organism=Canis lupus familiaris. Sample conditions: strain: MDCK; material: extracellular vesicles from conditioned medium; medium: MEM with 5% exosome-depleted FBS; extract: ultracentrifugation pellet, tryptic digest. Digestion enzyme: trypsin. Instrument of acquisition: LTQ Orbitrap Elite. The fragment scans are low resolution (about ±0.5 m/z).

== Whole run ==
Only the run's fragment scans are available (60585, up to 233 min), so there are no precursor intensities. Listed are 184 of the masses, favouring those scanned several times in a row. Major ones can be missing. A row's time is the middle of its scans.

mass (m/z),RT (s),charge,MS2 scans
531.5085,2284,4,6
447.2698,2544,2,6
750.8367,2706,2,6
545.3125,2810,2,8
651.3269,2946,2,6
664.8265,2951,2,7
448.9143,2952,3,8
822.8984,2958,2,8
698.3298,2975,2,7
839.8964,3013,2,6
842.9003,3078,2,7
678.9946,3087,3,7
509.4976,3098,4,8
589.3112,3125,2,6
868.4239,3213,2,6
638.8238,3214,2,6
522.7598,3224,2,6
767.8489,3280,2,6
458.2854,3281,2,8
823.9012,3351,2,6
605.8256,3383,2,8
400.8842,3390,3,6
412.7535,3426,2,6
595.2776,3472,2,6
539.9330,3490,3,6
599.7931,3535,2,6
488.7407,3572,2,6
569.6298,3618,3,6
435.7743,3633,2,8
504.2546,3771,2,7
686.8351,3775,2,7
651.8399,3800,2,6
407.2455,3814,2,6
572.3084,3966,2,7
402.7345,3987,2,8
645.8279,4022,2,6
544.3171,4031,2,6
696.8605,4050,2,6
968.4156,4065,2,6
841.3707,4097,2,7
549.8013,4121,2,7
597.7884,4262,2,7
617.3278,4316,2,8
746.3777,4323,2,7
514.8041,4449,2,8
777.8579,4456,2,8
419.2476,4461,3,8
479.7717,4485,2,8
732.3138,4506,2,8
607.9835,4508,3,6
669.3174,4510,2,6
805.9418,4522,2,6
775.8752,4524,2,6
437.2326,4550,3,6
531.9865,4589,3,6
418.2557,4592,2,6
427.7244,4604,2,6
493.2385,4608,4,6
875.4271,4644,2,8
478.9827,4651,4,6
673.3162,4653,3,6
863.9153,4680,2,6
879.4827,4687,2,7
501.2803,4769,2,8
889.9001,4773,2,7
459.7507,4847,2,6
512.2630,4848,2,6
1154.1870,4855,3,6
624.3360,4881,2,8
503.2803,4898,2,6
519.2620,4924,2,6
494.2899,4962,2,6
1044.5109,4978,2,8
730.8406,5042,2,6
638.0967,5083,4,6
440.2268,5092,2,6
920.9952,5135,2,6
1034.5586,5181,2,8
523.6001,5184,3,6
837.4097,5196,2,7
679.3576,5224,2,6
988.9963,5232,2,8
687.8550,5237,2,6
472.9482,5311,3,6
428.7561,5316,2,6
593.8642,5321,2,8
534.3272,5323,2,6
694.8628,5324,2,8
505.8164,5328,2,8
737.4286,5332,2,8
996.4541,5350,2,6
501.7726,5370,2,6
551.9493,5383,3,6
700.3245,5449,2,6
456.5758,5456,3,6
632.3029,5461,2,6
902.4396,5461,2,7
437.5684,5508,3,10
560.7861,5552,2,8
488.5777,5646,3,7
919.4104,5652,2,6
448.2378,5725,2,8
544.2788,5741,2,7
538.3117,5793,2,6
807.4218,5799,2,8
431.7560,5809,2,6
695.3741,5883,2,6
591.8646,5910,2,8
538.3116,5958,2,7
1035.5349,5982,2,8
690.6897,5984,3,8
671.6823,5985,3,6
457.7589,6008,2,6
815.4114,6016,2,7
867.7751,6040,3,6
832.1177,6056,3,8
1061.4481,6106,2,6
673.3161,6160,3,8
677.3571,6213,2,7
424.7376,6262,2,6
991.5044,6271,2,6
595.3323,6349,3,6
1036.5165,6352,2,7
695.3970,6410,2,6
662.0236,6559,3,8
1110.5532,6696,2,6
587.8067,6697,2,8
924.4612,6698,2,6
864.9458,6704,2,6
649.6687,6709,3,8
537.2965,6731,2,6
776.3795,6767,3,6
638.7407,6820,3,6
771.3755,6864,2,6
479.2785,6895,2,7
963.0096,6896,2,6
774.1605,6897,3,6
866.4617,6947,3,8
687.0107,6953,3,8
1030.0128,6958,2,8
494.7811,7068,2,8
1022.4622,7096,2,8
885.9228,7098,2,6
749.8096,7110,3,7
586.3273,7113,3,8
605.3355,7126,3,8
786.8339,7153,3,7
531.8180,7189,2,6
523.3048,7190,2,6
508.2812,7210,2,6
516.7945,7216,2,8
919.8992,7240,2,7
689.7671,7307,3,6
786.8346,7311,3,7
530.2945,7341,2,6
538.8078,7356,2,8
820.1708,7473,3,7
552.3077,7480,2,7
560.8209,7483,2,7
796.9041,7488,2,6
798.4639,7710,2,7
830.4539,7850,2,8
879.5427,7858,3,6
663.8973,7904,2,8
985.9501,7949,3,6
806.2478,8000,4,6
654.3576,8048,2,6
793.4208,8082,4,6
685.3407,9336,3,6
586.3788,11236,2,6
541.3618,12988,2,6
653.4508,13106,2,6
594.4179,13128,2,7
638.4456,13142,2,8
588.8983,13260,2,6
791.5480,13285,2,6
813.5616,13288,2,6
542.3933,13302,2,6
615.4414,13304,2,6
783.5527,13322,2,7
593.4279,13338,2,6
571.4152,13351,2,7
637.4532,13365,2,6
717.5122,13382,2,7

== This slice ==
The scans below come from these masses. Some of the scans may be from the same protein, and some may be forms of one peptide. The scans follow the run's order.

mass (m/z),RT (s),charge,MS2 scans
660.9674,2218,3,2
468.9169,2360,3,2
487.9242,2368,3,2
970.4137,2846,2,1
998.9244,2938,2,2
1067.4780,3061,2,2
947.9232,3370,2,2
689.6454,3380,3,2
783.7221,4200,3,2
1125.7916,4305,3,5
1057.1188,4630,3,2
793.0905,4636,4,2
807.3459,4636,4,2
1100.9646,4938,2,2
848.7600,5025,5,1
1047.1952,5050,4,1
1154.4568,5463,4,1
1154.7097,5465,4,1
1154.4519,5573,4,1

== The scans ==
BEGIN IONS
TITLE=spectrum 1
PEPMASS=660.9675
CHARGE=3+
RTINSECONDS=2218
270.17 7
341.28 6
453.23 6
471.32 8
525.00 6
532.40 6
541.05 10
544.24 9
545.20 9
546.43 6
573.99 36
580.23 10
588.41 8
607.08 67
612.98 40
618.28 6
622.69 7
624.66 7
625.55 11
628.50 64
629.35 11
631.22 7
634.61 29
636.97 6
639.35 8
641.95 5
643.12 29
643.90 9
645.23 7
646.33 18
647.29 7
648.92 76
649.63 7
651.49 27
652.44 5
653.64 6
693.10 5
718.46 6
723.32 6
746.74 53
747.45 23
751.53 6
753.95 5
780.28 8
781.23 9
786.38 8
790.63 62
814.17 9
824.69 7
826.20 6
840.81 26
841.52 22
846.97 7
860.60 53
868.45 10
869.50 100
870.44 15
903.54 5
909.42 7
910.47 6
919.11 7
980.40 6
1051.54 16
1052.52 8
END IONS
Likeliest peptide: GSVGTSGEAC(cam)QC(cam)KN(deam)NVVGR (30%); else GSVGTSGEAC(cam)QC(cam)KNN(deam)VVGR (20%); else GSVGTSGEAC(cam)Q(deam)C(cam)KNNVVGR (10%); else other (40%)
Assigned peaks (top candidate):
y5: 544.24
y10 2+: 618.28
y12 2+: 718.46
y13 2+: 746.74
y14 2+: 790.63
y15 2+: 840.81
y16 2+: 869.50
y16 3+: 580.23
y17 2+: 919.11
y17 3+: 612.98
y16-H2O 2+: 860.60
b6-H2O: 471.32

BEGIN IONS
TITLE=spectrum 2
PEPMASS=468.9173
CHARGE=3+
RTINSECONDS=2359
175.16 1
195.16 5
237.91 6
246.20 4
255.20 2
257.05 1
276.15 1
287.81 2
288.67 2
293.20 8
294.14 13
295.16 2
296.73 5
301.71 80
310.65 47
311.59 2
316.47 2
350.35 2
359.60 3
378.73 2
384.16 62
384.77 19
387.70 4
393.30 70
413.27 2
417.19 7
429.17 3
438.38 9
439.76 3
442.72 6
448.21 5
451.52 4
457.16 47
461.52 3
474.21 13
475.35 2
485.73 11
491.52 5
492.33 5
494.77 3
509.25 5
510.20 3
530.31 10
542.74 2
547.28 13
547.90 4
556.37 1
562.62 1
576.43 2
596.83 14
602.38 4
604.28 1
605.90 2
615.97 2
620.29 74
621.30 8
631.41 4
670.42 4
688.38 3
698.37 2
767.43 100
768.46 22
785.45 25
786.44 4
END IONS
Likeliest peptide: GHVPTQPGTLNQR (99%)
Assigned peaks:
y3: 417.19
y4: 530.31
y5: 631.41
y6: 688.38
y7: 785.45
y7 2+: 393.30
y8 2+: 457.16
b2: 195.16
b3: 294.14
b6: 620.29
b6 2+: 310.65
b8 2+: 387.70
b9 2+: 438.38
b10 2+: 494.77
b12 2+: 615.97
y7-H2O 2+: 384.16
y10-H2O 2+: 547.28
y11-H2O 2+: 596.83
b5-H2O: 474.21
b6-H2O 2+: 301.71
b10-H2O 2+: 485.73
b5-H2O iso1: 475.35
b6 iso1: 621.30
y7 iso1: 786.44

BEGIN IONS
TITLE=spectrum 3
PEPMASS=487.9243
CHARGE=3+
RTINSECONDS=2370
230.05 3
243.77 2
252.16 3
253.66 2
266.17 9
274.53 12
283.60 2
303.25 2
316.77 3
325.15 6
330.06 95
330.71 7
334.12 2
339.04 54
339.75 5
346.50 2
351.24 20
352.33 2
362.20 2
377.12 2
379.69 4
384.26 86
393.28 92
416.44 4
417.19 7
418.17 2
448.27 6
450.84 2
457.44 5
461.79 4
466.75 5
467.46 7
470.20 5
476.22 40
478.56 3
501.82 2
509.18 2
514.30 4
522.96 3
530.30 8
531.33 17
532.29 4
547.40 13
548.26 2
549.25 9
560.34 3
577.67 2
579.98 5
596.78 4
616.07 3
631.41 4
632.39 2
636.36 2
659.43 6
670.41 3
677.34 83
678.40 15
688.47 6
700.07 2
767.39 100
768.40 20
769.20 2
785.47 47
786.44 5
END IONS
Relative to scan 2, this peptide measures about 57.02 Da heavier. Recurring here: that scan's y3, y4, y5, y6, y7 and y7 2+. Moved by the same mass, divided by the ion's charge: that scan's b2 to 252.16, b3 to 351.24, b6 to 677.34, b6 2+ to 339.04, b9 2+ to 466.75.
Likeliest peptide: (cam)-GHVPTQPGTLNQR (65%); else GH(cam)VPTQPGTLNQR (10%); else other (25%)
Assigned peaks (top candidate):
y2: 303.25
y3: 417.19
y4: 530.30
y5: 631.41
y6: 688.47
y7: 785.47
y7 2+: 393.28
b2: 252.16
b3: 351.24
b4: 448.27
b5: 549.25
b6: 677.34
b6 2+: 339.04
b9 2+: 466.75
y10-H2O 2+: 547.40
b5-H2O: 531.33
b3 iso1: 352.33
y3 iso1: 418.17
b5-H2O iso1: 532.29
y5 iso1: 632.39
b6 iso1: 678.40
y7 iso1: 786.44

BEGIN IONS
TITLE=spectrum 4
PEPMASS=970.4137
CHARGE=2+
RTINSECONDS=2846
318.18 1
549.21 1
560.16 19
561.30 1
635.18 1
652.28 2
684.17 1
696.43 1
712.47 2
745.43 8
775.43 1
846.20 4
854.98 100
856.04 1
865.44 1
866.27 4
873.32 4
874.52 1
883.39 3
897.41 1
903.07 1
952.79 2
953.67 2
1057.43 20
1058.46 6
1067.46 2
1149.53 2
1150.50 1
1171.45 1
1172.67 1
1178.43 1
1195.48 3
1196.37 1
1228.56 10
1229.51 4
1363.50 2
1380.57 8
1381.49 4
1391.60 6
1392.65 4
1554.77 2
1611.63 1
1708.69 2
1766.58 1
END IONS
Likeliest peptide: C(cam)APGYYGNPSQGQPC(cam)QR (99%)
Assigned peaks:
y4: 560.16
y6: 745.43
y7: 873.32
y9: 1057.43
y11: 1228.56
y12: 1391.60
y15 2+: 854.98
b8: 883.39
b10: 1067.46
b11: 1195.48
b13: 1380.57
b8-NH3: 866.27
y4 iso1: 561.30
y9 iso1: 1058.46
b11 iso1: 1196.37
y11 iso1: 1229.51
b13 iso1: 1381.49
y12 iso1: 1392.65

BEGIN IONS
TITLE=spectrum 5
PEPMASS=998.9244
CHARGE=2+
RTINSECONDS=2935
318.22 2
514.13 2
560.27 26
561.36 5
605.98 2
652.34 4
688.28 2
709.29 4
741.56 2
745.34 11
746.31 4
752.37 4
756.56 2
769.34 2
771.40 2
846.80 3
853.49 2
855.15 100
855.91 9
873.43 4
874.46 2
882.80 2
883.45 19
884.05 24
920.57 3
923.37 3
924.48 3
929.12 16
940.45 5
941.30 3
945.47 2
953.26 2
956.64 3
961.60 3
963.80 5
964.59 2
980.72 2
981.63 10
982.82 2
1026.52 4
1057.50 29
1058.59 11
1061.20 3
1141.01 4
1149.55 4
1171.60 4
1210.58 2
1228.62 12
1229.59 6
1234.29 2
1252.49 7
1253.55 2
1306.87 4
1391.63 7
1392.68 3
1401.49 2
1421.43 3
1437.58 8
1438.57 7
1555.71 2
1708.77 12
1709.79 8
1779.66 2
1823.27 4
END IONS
Compared with scan 4, this peptide measures about 57.02 Da heavier. Recurring here: that scan's y4, y6, y7, y9, y11, y12 and y15 2+. Shifted by that mass: that scan's b8 to 940.45, b11 to 1252.49, b13 to 1437.58.
Likeliest peptide: (cam)-C(cam)APGYYGNPSQGQPC(cam)QR (90%)
Assigned peaks:
y4: 560.27
y5: 688.28
y6: 745.34
y7: 873.43
y9: 1057.50
y10: 1171.60
y11: 1228.62
y12: 1391.63
y15: 1708.77
y15 2+: 855.15
b6: 769.34
b8: 940.45
b11: 1252.49
b13: 1437.58
y11-H2O: 1210.58
b8-NH3: 923.37
y4 iso1: 561.36
y6 iso1: 746.31
y7 iso1: 874.46
b8 iso1: 941.30
y9 iso1: 1058.59
y11 iso1: 1229.59
b11 iso1: 1253.55
y12 iso1: 1392.68
b13 iso1: 1438.57
y15 iso1: 1709.79

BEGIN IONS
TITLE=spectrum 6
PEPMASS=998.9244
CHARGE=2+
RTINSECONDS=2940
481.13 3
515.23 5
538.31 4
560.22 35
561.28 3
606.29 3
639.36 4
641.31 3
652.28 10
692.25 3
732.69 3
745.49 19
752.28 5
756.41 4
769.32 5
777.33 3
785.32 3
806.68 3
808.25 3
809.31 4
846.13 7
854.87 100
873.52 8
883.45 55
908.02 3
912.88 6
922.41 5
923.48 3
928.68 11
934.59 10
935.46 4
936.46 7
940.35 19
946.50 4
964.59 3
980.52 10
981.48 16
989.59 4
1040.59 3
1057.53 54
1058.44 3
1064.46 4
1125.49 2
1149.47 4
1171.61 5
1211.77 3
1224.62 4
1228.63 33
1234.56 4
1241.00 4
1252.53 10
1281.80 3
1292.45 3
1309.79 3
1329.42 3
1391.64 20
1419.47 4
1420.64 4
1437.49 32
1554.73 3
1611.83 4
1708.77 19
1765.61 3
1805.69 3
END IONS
Same precursor as scan 5 and at about the same time. The peaks in common include scan 5's y6, y7, y9, y10, y11, y12, y15 and y15 2+.
Likeliest peptide: (cam)-C(cam)APGYYGNPSQGQPC(cam)QR (60%); else other (40%)
Assigned peaks:
y4: 560.22
y6: 745.49
y7: 873.52
y9: 1057.53
y10: 1171.61
y11: 1228.63
y12: 1391.64
y13: 1554.73
y14: 1611.83
y15: 1708.77
y15 2+: 854.87
b5: 606.29
b6: 769.32
b8: 940.35
b11: 1252.53
b13: 1437.49
b6-NH3: 752.28
b7-H2O: 808.25
b7-NH3: 809.31
b8-H2O: 922.41
b11-H2O: 1234.56
b12-NH3: 1292.45
b16-NH3: 1805.69
a11: 1224.62
y4 iso1: 561.28
y9 iso1: 1058.44

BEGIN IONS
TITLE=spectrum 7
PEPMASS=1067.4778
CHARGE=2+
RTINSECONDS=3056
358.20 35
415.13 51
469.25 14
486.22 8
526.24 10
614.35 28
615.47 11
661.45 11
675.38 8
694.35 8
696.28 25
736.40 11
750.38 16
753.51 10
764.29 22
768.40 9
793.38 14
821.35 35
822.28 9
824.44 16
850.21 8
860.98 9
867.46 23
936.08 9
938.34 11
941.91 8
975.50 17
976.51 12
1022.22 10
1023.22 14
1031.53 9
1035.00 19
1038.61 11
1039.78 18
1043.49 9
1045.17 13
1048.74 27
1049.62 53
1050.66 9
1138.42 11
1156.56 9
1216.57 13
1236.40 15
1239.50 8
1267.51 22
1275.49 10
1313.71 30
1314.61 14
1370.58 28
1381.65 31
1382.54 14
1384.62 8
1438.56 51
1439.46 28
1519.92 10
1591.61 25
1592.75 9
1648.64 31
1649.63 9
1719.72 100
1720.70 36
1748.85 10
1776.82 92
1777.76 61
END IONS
Likeliest peptide: (cam)-RC(cam)ESC(cam)APGYEGNPIQPGGK (50%); else RC(cam)E(cam)SC(cam)APGYEGNPIQPGGK (25%); else other (25%)
Assigned peaks (top candidate):
y4: 358.20
y7: 696.28
y9: 867.46
y12: 1216.57
y13: 1313.71
y14: 1384.62
b5: 750.38
b6: 821.35
b8: 975.50
b9: 1138.42
b10: 1267.51
b12: 1438.56
b13 2+: 768.40
b14: 1648.64
b15: 1776.82
y5-NH3: 469.25
a6: 793.38
a10: 1239.50
b3-NH3 or y5: 486.22
b6 iso1: 822.28
b8 iso1: 976.51
y13 iso1: 1314.61
b12 iso1: 1439.46
b14 iso1: 1649.63
b15 iso1: 1777.76

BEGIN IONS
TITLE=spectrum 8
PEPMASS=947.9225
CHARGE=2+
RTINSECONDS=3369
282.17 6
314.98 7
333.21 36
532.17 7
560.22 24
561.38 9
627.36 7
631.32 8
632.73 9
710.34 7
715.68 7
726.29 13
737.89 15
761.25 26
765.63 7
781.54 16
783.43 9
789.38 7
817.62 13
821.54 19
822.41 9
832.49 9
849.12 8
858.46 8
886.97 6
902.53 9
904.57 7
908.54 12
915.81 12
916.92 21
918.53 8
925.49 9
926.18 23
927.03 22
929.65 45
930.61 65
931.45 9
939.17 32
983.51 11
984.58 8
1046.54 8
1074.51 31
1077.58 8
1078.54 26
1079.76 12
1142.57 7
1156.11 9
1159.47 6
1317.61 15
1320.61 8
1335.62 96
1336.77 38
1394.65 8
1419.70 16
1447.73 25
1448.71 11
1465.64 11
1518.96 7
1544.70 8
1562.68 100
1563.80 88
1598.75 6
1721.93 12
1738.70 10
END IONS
Likeliest peptide: ATAC(cam)RPC(cam)PC(cam)PYIDASR (90%)
Assigned peaks:
y3: 333.21
y5: 561.38
y7: 821.54
y9: 1078.54
y11: 1335.62
b5: 560.22
b9: 1074.51
b12: 1447.73
b13: 1562.68
b13-H2O: 1544.70
a5: 532.17
a7: 789.38
a9: 1046.54
a12: 1419.70
y11-H2O or b11-NH3: 1317.61
precursor-H2O 2+: 939.17
y7 iso1: 822.41
y11 iso1: 1336.77
b12 iso1: 1448.71
b13 iso1: 1563.80

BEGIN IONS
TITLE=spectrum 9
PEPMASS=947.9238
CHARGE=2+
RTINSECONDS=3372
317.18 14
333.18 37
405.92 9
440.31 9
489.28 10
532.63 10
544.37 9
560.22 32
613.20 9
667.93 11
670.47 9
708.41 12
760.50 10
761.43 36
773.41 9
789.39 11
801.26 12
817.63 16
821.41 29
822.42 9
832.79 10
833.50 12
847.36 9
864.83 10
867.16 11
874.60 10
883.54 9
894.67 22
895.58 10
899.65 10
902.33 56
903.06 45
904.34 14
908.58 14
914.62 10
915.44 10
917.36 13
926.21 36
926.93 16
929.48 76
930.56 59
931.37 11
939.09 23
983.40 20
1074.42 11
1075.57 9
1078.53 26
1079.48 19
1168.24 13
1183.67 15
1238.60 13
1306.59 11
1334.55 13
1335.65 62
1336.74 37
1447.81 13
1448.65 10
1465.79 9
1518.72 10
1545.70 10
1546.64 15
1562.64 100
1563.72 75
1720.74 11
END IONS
Same precursor as scan 8 and at about the same time. Shared peaks include scan 8's b5, b9, b13, y3, y7, y9 and y11.
Likeliest peptide: ATAC(cam)RPC(cam)PC(cam)PYIDASR (99%)
Assigned peaks:
y3: 333.18
y7: 821.41
y9: 1078.53
y10: 1238.60
y11: 1335.65
b5: 560.22
b9: 1074.42
b11: 1334.55
b11 2+: 667.93
b13: 1562.64
b15: 1720.74
b13-NH3: 1545.70
a7: 789.39
precursor-H2O 2+: 939.09
y7 iso1: 822.42
b9 iso1: 1075.57
y9 iso1: 1079.48
y11 iso1: 1336.74
b13 iso1: 1563.72

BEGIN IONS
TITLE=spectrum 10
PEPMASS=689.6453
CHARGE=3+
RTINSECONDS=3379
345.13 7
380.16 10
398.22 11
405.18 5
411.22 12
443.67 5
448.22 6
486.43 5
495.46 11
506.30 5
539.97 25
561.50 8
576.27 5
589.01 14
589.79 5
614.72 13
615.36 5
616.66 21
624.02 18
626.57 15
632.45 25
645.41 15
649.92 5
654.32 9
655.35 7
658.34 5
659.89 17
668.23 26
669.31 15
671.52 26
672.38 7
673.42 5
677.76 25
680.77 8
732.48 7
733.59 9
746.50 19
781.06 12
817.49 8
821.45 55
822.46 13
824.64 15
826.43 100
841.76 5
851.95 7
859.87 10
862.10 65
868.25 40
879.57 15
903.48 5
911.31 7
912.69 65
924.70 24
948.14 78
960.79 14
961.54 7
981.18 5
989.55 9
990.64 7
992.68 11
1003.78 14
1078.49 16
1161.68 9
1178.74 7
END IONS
Against scan 9, the neutral mass is about 172.08 Da heavier. Recurring here: that scan's y7 and y9. Shifted by that mass: that scan's b5 to 732.48 (b7 here).
Likeliest peptide: ATATAC(cam)RPC(cam)PC(cam)PYIDASR (99%)
Assigned peaks:
y4: 448.22
y5: 561.50
y7: 821.45
y7 2+: 411.22
y9: 1078.49
y9 2+: 539.97
y11 2+: 668.23
y12 2+: 746.50
y13 2+: 826.43
y14 2+: 862.10
y15 2+: 912.69
y16 2+: 948.14
y16 3+: 632.45
b4: 345.13
b6: 576.27
b7: 732.48
b9 2+: 495.46
b11 2+: 624.02
b15 2+: 868.25
y13-H2O 2+: 817.49
b5-H2O: 398.22
b11-H2O 2+: 614.72
b9 or y17-H2O 2+: 989.55
y7 iso1: 822.46

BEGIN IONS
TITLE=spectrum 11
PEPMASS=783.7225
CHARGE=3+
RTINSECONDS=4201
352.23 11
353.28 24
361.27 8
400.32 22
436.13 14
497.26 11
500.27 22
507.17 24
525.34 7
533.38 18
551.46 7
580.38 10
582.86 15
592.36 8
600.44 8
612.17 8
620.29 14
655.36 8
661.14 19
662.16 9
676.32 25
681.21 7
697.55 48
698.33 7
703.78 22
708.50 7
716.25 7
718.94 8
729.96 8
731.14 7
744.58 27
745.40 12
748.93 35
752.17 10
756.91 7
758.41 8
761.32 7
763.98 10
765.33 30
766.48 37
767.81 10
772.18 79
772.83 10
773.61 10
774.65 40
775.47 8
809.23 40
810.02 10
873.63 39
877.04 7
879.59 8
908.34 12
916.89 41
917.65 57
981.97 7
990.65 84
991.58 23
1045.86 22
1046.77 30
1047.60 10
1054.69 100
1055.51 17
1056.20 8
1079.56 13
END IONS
Likeliest peptide: QIQFSEEHWVHESGRPVQR (99%)
Assigned peaks:
y5: 655.36
y7 2+: 400.32
y9 2+: 533.38
y11 2+: 676.32
y12 2+: 744.58
y13 2+: 809.23
y14 2+: 873.63
y15 2+: 916.89
y16 2+: 990.65
y17 2+: 1054.69
b3-H2O: 352.23
b3-NH3: 353.28
b6-NH3: 716.25
b4-NH3 or b8 2+: 500.27
y10 2+ or y14 3+: 582.86

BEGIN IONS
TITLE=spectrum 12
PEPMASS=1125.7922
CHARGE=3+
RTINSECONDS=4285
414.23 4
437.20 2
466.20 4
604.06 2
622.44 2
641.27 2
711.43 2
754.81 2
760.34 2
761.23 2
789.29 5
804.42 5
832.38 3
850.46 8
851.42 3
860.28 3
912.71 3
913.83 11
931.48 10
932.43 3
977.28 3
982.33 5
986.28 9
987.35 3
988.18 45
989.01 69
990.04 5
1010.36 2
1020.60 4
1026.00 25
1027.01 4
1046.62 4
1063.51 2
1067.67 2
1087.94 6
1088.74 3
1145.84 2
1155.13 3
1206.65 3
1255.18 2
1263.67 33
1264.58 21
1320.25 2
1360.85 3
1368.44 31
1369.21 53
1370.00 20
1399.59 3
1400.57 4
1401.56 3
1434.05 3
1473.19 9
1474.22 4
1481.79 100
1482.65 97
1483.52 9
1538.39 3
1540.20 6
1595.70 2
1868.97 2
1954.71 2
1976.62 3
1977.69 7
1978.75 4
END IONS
Likeliest peptide: DGQLPEPIGC(cam)GC(cam)DPQGSVSSQC(cam)DAAGQC(cam)HC(cam)K (99%)
Assigned peaks:
y6: 789.29
y7: 860.28
y8: 931.48
y8 2+: 466.20
y10: 1206.65
y12 2+: 711.43
y18 2+: 989.01
y21 2+: 1155.13
y23 2+: 1263.67
y24 2+: 1320.25
y25 2+: 1368.44
y27 2+: 1481.79
y27 3+: 988.18
y28 2+: 1538.39
y28 3+: 1026.00
b4: 414.23
b8: 850.46
b10: 1067.67
b13: 1399.59
b19: 1954.71
b8 iso1: 851.42
y8 iso1: 932.43

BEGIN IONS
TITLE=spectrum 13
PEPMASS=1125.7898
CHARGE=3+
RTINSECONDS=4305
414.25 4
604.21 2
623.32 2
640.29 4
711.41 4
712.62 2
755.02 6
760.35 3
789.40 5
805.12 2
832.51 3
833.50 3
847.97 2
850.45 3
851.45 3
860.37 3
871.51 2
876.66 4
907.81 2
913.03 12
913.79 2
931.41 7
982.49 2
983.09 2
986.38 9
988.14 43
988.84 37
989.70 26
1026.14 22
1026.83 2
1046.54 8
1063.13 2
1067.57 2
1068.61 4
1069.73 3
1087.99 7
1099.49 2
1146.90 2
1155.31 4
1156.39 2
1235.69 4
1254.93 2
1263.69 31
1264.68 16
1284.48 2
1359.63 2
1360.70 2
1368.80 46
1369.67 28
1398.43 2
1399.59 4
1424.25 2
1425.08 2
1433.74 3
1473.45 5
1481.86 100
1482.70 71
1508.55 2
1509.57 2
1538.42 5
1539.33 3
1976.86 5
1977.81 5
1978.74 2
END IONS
The same precursor as scan 12 and at about the same time. Recurring here: scan 12's y18 2+, y21 2+, y23 2+, y25 2+, y27 2+, y27 3+, y28 2+ and y28 3+.
Likeliest peptide: DGQLPEPIGC(cam)GC(cam)DPQGSVSSQC(cam)DAAGQC(cam)HC(cam)K (99%)
Assigned peaks:
y6: 789.40
y7: 860.37
y8: 931.41
y12 2+: 711.41
y13 2+: 755.02
y18: 1976.86
y18 2+: 988.84
y21 2+: 1155.31
y23 2+: 1263.69
y25 2+: 1368.80
y25 3+: 913.03
y27 2+: 1481.86
y27 3+: 988.14
y28 2+: 1538.42
y28 3+: 1026.14
y29 3+: 1068.61
b4: 414.25
b6: 640.29
b8: 850.45
b10: 1067.57
b13: 1399.59
y9 or y19 2+: 1046.54
y18 iso1: 1977.81

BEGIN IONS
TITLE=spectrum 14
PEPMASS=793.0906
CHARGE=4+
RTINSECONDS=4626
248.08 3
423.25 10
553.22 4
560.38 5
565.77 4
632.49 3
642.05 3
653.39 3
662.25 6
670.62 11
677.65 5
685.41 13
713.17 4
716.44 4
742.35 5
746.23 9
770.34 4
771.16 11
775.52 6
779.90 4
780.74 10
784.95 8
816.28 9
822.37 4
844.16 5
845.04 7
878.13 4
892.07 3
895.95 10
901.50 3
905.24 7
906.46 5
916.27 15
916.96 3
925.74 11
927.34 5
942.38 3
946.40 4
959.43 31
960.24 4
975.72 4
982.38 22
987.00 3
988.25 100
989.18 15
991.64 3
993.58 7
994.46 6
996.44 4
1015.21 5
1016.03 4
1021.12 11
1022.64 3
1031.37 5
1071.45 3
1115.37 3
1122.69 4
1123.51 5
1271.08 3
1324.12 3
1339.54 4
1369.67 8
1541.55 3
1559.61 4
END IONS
Likeliest peptide: AHSVEEC(cam)RC(cam)PIGYAGLSC(cam)ESC(cam)DAHFTR (99%)
Assigned peaks:
y3: 423.25
y4: 560.38
y6: 746.23
y8: 993.58
y9: 1122.69
y11: 1369.67
y11 2+: 685.41
y13 2+: 770.34
y16 2+: 916.27
y18 2+: 1021.12
y23 3+: 925.74
b6: 653.39
b11: 1339.54
b11 2+: 670.62
b13: 1559.61
b14 2+: 816.28
b13 2+ or y20-H2O 3+: 780.74

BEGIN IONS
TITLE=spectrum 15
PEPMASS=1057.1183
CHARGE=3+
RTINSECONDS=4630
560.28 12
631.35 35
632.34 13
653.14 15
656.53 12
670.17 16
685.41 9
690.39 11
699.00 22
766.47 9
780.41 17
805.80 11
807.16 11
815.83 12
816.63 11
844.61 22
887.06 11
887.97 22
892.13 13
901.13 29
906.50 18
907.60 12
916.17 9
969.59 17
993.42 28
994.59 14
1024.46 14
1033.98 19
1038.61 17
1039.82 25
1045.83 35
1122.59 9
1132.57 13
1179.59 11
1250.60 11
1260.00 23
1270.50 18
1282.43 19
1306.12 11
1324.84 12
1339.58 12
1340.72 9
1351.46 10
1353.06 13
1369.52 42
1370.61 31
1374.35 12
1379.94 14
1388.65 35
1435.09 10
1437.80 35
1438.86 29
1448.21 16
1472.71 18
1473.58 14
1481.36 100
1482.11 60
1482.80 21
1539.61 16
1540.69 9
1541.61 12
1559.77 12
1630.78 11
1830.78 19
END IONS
The same neutral mass as scan 14, in a different charge state and at about the same time. Recurring here: scan 14's b13, b14 2+, y4, y8, y9, y11, y11 2+ and y16 2+.
Likeliest peptide: AHSVEEC(cam)RC(cam)PIGYAGLSC(cam)ESC(cam)DAHFTR (99%)
Assigned peaks:
y4: 560.28
y5: 631.35
y7: 906.50
y8: 993.42
y9: 1122.59
y10: 1282.43
y11: 1369.52
y11 2+: 685.41
y12: 1482.80
y13: 1539.61
y14 2+: 805.80
y16: 1830.78
y16 2+: 916.17
y24 2+: 1437.80
y25 2+: 1481.36
b6: 653.14
b8: 969.59
b11: 1339.58
b12 2+: 699.00
b13: 1559.77
b13 2+: 780.41
b14: 1630.78
b14 2+: 815.83
b15 2+: 844.61
b16 2+: 901.13
b18 2+: 1024.46
b20 2+: 1132.57
b22 2+: 1270.50
b24 2+: 1374.35
y11-H2O: 1351.46
b16-H2O 2+: 892.13
y5 iso1: 632.34
y7 iso1: 907.60
y8 iso1: 994.59
b11 iso1: 1340.72
y11 iso1: 1370.61
y13 iso1: 1540.69

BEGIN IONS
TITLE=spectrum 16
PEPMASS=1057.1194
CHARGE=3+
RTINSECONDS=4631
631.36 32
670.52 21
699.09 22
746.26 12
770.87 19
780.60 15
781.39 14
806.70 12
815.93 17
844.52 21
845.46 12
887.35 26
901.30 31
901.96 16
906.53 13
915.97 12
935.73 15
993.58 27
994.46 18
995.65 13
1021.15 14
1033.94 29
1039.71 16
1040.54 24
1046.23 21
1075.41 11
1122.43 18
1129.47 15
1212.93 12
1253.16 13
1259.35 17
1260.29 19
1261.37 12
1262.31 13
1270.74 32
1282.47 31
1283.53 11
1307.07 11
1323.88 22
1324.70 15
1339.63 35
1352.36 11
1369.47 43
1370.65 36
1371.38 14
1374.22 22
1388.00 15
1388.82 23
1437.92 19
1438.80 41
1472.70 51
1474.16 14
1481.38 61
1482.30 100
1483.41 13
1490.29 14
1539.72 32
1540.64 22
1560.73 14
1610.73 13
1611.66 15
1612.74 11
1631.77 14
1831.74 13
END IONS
Same neutral mass as scan 14, in a different charge state and at about the same time. Shared peaks include scan 14's b11 2+, b14 2+, y6, y8, y9, y11, y16 2+ and y18 2+.
Likeliest peptide: AHSVEEC(cam)RC(cam)PIGYAGLSC(cam)ESC(cam)DAHFTR (99%)
Assigned peaks:
y5: 631.36
y6: 746.26
y7: 906.53
y8: 993.58
y9: 1122.43
y10: 1282.47
y11: 1369.47
y12: 1482.30
y13: 1539.72
y14: 1610.73
y15 2+: 887.35
y16 2+: 915.97
y18 2+: 1021.15
y21 2+: 1259.35
y22 2+: 1323.88
y23 2+: 1388.00
y24 2+: 1437.92
y25 2+: 1481.38
b9: 1129.47
b11: 1339.63
b11 2+: 670.52
b12 2+: 699.09
b13 2+: 780.60
b14 2+: 815.93
b15 2+: 844.52
b16 2+: 901.30
b21 2+: 1212.93
b24 2+: 1374.22
b25-H2O 2+: 1438.80
y8 iso1: 994.46
y10 iso1: 1283.53
y11 iso1: 1370.65
y12 iso1: 1483.41
y13 iso1: 1540.64
y14 iso1: 1611.66

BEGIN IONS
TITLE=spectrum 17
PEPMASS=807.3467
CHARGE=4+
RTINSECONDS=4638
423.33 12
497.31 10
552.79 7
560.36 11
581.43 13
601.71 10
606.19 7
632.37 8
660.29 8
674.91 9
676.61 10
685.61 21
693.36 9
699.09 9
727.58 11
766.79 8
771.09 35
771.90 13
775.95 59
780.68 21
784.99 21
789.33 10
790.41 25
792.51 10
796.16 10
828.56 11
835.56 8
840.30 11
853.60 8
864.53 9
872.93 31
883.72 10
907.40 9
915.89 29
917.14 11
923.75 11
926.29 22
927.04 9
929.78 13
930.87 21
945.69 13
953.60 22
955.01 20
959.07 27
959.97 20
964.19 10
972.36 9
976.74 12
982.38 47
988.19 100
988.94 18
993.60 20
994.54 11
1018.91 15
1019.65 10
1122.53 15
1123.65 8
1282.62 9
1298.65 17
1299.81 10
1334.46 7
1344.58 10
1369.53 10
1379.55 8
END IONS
Likeliest peptide: (cam)-AHSVEEC(cam)RC(cam)PIGYAGLSC(cam)ESC(cam)DAHFTR (45%); else AH(cam)SVEEC(cam)RC(cam)PIGYAGLSC(cam)ESC(cam)DAHFTR (15%); else AHSVE(cam)EC(cam)RC(cam)PIGYAGLSC(cam)ESC(cam)DAHFTR (5%); else other (35%)
Assigned peaks (top candidate):
y3: 423.33
y4: 560.36
y8: 993.60
y9: 1122.53
y10: 1282.62
y11: 1369.53
y11 2+: 685.61
y16 2+: 915.89
y24 3+: 959.07
y25 3+: 988.19
b5: 581.43
b11 2+: 699.09
b12 2+: 727.58
b15 2+: 872.93
b16 2+: 929.78
b22 2+: 1298.65
b23 2+: 1334.46
y9-H2O 2+: 552.79
y8 iso1: 994.54
y9 iso1: 1123.65

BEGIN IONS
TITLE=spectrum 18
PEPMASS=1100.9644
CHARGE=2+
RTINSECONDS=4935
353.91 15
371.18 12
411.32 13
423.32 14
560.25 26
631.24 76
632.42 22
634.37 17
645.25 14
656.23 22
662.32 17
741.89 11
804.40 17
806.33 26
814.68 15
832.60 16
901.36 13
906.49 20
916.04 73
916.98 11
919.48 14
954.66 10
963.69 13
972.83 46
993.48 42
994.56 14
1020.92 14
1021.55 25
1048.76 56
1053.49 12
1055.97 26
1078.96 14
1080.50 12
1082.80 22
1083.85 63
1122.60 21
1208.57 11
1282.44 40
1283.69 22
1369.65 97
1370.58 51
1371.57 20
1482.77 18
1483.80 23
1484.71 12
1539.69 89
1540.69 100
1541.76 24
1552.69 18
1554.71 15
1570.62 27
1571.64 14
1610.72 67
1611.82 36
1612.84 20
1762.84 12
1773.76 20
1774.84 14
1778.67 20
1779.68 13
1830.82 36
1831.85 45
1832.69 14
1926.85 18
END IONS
Relative to scan 15, the neutral mass is about 968.42 Da lighter. Shared peaks include scan 15's y8, y9, y10, y11, y12, y13, y16 and y16 2+. Moved by the same mass: scan 15's b11 to 371.18 (b3 here), b14 to 662.32 (b6 here).
Likeliest peptide: C(cam)PIGYAGLSC(cam)ESC(cam)DAHFTR (99%)
Assigned peaks:
y3: 423.32
y4: 560.25
y5: 631.24
y7: 906.49
y8: 993.48
y9: 1122.60
y10: 1282.44
y11: 1369.65
y12: 1482.77
y12 2+: 741.89
y13: 1539.69
y14: 1610.72
y15: 1773.76
y16: 1830.82
y16 2+: 916.04
y17 2+: 972.83
y18 2+: 1020.92
b3: 371.18
b6: 662.32
b9: 919.48
b11: 1208.57
b14: 1570.62
b16: 1778.67
y17-NH3: 1926.85
b14-H2O: 1552.69
a6: 634.37
a8: 804.40
y17-H2O 2+ or b17 2+: 963.69
y5 iso1: 632.42
y8 iso1: 994.56
y11 iso1: 1370.58
y13 iso1: 1540.69
b14 iso1: 1571.64
y14 iso1: 1611.82
y15 iso1: 1774.84
b16 iso1: 1779.68
y16 iso1: 1831.85

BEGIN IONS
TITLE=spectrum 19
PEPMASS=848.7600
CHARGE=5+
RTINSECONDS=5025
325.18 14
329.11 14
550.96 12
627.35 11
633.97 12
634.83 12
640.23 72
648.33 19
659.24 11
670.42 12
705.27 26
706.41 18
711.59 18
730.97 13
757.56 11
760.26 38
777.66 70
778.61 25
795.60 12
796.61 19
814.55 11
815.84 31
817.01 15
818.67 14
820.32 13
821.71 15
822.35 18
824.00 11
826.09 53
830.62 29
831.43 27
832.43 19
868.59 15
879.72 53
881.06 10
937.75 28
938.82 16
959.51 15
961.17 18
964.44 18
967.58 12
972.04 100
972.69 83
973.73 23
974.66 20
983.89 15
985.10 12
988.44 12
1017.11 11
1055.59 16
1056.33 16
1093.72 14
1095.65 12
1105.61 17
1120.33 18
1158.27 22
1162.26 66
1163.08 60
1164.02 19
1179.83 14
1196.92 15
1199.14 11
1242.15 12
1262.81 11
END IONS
Likeliest peptide: no confident match

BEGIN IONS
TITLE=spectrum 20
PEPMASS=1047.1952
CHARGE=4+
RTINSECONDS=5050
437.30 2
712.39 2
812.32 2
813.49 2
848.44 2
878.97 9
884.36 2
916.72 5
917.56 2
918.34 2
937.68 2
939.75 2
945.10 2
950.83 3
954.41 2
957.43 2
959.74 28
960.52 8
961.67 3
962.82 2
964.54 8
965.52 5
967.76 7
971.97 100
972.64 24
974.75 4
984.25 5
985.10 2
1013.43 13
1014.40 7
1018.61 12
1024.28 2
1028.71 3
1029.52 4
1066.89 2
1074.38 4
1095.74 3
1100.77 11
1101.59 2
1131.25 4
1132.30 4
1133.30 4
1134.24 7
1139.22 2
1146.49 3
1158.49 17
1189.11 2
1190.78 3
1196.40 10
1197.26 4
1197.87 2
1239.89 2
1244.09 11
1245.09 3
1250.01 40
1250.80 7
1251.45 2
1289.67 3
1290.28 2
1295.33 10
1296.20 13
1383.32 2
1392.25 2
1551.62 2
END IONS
Likeliest peptide: LWHC(cam)DGDFDC(cam)EDRTDEVDC(cam)PAKRPEDVC(cam)GPTQFR picked at isotope +3 (90%)
Assigned peaks:
y8: 964.54
y19 2+: 1131.25
y27 3+: 1100.77
y30 3+: 1196.40
y31 3+: 1250.01
y32 3+: 1295.33
b5: 712.39
b7: 884.36
b9: 1146.49
y7-NH3: 848.44
y16 2+ or y24 3+: 959.74
b8-H2O or y25 3+: 1013.43
y8 iso1: 965.52

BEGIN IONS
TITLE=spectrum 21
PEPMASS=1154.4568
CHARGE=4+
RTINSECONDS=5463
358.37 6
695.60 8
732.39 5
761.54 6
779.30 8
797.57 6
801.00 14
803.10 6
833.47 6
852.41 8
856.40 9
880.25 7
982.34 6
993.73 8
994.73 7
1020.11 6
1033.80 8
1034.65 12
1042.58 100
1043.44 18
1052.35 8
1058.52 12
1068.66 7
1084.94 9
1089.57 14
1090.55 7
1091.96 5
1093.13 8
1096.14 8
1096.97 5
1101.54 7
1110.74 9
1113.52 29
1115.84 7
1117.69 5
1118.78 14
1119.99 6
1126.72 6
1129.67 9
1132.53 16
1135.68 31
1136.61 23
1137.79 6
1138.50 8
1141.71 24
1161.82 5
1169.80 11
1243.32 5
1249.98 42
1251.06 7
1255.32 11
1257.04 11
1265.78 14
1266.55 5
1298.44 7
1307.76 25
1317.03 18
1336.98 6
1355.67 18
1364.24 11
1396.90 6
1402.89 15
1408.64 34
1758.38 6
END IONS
Likeliest peptide: DYIC(cam)DGQEDC(cam)KDGSDELDC(cam)GPTPPC(cam)EPNEFPC(cam)GNGHC(cam)ALK picked at isotope +1 (90%)
Assigned peaks:
y8: 856.40
y10: 1113.52
y12 2+: 695.60
y14 2+: 801.00
y18 2+: 1042.58
y19 2+: 1093.13
y20 2+: 1141.71
y20 3+: 761.54
y21 2+: 1169.80
y22 2+: 1249.98
y23 2+: 1307.76
y24 2+: 1364.24
y37 3+: 1408.64
b7: 852.41
b18 2+: 1058.52
b19 2+: 1138.50
b22 2+: 1265.78
y20-H2O 2+: 1132.53
b22-H2O 2+: 1257.04

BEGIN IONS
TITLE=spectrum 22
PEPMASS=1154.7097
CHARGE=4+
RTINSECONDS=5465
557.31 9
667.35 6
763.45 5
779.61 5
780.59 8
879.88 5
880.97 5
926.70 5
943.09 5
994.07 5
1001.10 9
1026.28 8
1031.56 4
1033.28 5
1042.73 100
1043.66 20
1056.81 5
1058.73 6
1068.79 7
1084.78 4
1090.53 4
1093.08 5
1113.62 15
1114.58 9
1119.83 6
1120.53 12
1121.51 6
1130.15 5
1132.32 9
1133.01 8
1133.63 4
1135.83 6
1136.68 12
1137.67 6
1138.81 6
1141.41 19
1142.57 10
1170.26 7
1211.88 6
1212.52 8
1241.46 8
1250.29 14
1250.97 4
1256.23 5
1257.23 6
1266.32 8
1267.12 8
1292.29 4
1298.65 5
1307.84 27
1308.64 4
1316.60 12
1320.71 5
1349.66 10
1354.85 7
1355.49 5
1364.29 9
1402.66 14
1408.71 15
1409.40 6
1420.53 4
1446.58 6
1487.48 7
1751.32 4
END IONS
Likeliest peptide: DYIC(cam)DGQEDC(cam)KDGSDELDC(cam)GPTPPC(cam)EPNEFPC(cam)GNGHC(cam)ALK picked at isotope +2 (90%)
Assigned peaks:
y10: 1113.62
y10 2+: 557.31
y17 2+: 994.07
y18 2+: 1042.73
y19 2+: 1093.08
y20 2+: 1141.41
y21 2+: 1170.26
y22 2+: 1250.29
y23 2+: 1307.84
y24 2+: 1364.29
y30 3+: 1120.53
y35 3+: 1316.60
b10: 1256.23
b15 2+: 879.88
b17 2+: 1001.10
y10 iso1: 1114.58

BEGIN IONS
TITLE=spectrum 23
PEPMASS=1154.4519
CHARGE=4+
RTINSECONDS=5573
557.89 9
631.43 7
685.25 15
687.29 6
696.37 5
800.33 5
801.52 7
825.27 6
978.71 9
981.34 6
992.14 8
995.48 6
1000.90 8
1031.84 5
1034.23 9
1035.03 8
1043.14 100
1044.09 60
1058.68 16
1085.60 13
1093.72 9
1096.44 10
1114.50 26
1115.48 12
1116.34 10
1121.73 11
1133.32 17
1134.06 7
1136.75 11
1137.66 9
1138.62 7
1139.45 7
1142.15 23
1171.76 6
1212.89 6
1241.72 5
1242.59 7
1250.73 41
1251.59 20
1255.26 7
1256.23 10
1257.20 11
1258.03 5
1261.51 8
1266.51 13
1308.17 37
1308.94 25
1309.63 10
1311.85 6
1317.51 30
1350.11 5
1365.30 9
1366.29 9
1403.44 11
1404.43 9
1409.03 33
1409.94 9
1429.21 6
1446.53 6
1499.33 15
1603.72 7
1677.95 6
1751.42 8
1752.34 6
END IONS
Likeliest peptide: DYIC(cam)DGQEDC(cam)KDGSDELDC(cam)GPTPPC(cam)EPNEFPC(cam)GN(deam)GHC(cam)ALK (85%); else other (15%)
Assigned peaks:
y6: 685.25
y7: 800.33
y10: 1114.50
y10 2+: 557.89
y11: 1261.51
y11 2+: 631.43
y14 2+: 801.52
y18 2+: 1043.14
y19 2+: 1093.72
y20 2+: 1142.15
y22 2+: 1250.73
y23 2+: 1308.17
y25 2+: 1429.21
y33 3+: 1255.26
y37 3+: 1409.03
b8: 981.34
b10: 1256.23
b12: 1499.33
b17 2+: 1000.90
b18 2+: 1058.68
b11-H2O: 1366.29
b9 or y10-H2O: 1096.44
y10 iso1: 1115.48

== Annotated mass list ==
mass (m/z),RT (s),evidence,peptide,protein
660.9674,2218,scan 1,GSVGTSGEAC(cam)QC(cam)KN(deam)NVVGR (only a guess),"Basement membrane-specific heparan sulfate proteoglycan core protein (A0A8C0RWF7), if the peptide is right"
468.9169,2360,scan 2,GHVPTQPGTLNQR,Basement membrane-specific heparan sulfate proteoglycan core protein (A0A8C0RWF7)
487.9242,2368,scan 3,(cam)-GHVPTQPGTLNQR (uncertain),"Basement membrane-specific heparan sulfate proteoglycan core protein (A0A8C0RWF7), if the peptide is right"
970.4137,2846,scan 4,C(cam)APGYYGNPSQGQPC(cam)QR,Basement membrane-specific heparan sulfate proteoglycan core protein (A0A8C0RWF7)
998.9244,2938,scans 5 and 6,(cam)-C(cam)APGYYGNPSQGQPC(cam)QR,Basement membrane-specific heparan sulfate proteoglycan core protein (A0A8C0RWF7)
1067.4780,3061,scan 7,(cam)-RC(cam)ESC(cam)APGYEGNPIQPGGK (only a guess),"Basement membrane-specific heparan sulfate proteoglycan core protein (A0A8C0RWF7), if the peptide is right"
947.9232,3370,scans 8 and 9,ATAC(cam)RPC(cam)PC(cam)PYIDASR,Basement membrane-specific heparan sulfate proteoglycan core protein (A0A8C0RWF7)
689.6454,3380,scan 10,ATATAC(cam)RPC(cam)PC(cam)PYIDASR,Basement membrane-specific heparan sulfate proteoglycan core protein (A0A8C0RWF7)
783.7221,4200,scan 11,QIQFSEEHWVHESGRPVQR,Basement membrane-specific heparan sulfate proteoglycan core protein (A0A8C0RWF7)
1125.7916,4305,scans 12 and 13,DGQLPEPIGC(cam)GC(cam)DPQGSVSSQC(cam)DAAGQC(cam)HC(cam)K,Basement membrane-specific heparan sulfate proteoglycan core protein (A0A8C0RWF7)
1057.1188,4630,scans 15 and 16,AHSVEEC(cam)RC(cam)PIGYAGLSC(cam)ESC(cam)DAHFTR,Basement membrane-specific heparan sulfate proteoglycan core protein (A0A8C0RWF7)
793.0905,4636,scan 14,AHSVEEC(cam)RC(cam)PIGYAGLSC(cam)ESC(cam)DAHFTR,Basement membrane-specific heparan sulfate proteoglycan core protein (A0A8C0RWF7)
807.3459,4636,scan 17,(cam)-AHSVEEC(cam)RC(cam)PIGYAGLSC(cam)ESC(cam)DAHFTR (only a guess),"Basement membrane-specific heparan sulfate proteoglycan core protein (A0A8C0RWF7), if the peptide is right"
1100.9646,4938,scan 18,C(cam)PIGYAGLSC(cam)ESC(cam)DAHFTR,Basement membrane-specific heparan sulfate proteoglycan core protein (A0A8C0RWF7)
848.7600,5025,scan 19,unlabelled,-
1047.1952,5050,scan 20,LWHC(cam)DGDFDC(cam)EDRTDEVDC(cam)PAKRPEDVC(cam)GPTQFR picked at isotope +3,Basement membrane-specific heparan sulfate proteoglycan core protein (A0A8C0RWF7)
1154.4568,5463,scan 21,DYIC(cam)DGQEDC(cam)KDGSDELDC(cam)GPTPPC(cam)EPNEFPC(cam)GNGHC(cam)ALK picked at isotope +1,Basement membrane-specific heparan sulfate proteoglycan core protein (A0A8C0RWF7)
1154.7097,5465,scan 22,DYIC(cam)DGQEDC(cam)KDGSDELDC(cam)GPTPPC(cam)EPNEFPC(cam)GNGHC(cam)ALK picked at isotope +2,Basement membrane-specific heparan sulfate proteoglycan core protein (A0A8C0RWF7)
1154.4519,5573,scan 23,DYIC(cam)DGQEDC(cam)KDGSDELDC(cam)GPTPPC(cam)EPNEFPC(cam)GN(deam)GHC(cam)ALK,Basement membrane-specific heparan sulfate proteoglycan core protein (A0A8C0RWF7)

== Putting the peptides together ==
- Scans 2, 4, 5, 8, 9, 10, 11, 12, 13, 14, 15, 16, 18, 20, 21, 22 and 23: 10 peptides of Basement membrane-specific heparan sulfate proteoglycan core protein (A0A8C0RWF7). These scans cover residues 76-149, 423-454, 500-526, 581-598 and 1024-1071 of its 4074 residues. Scans 1, 3, 6, 7 and 17 may belong here too.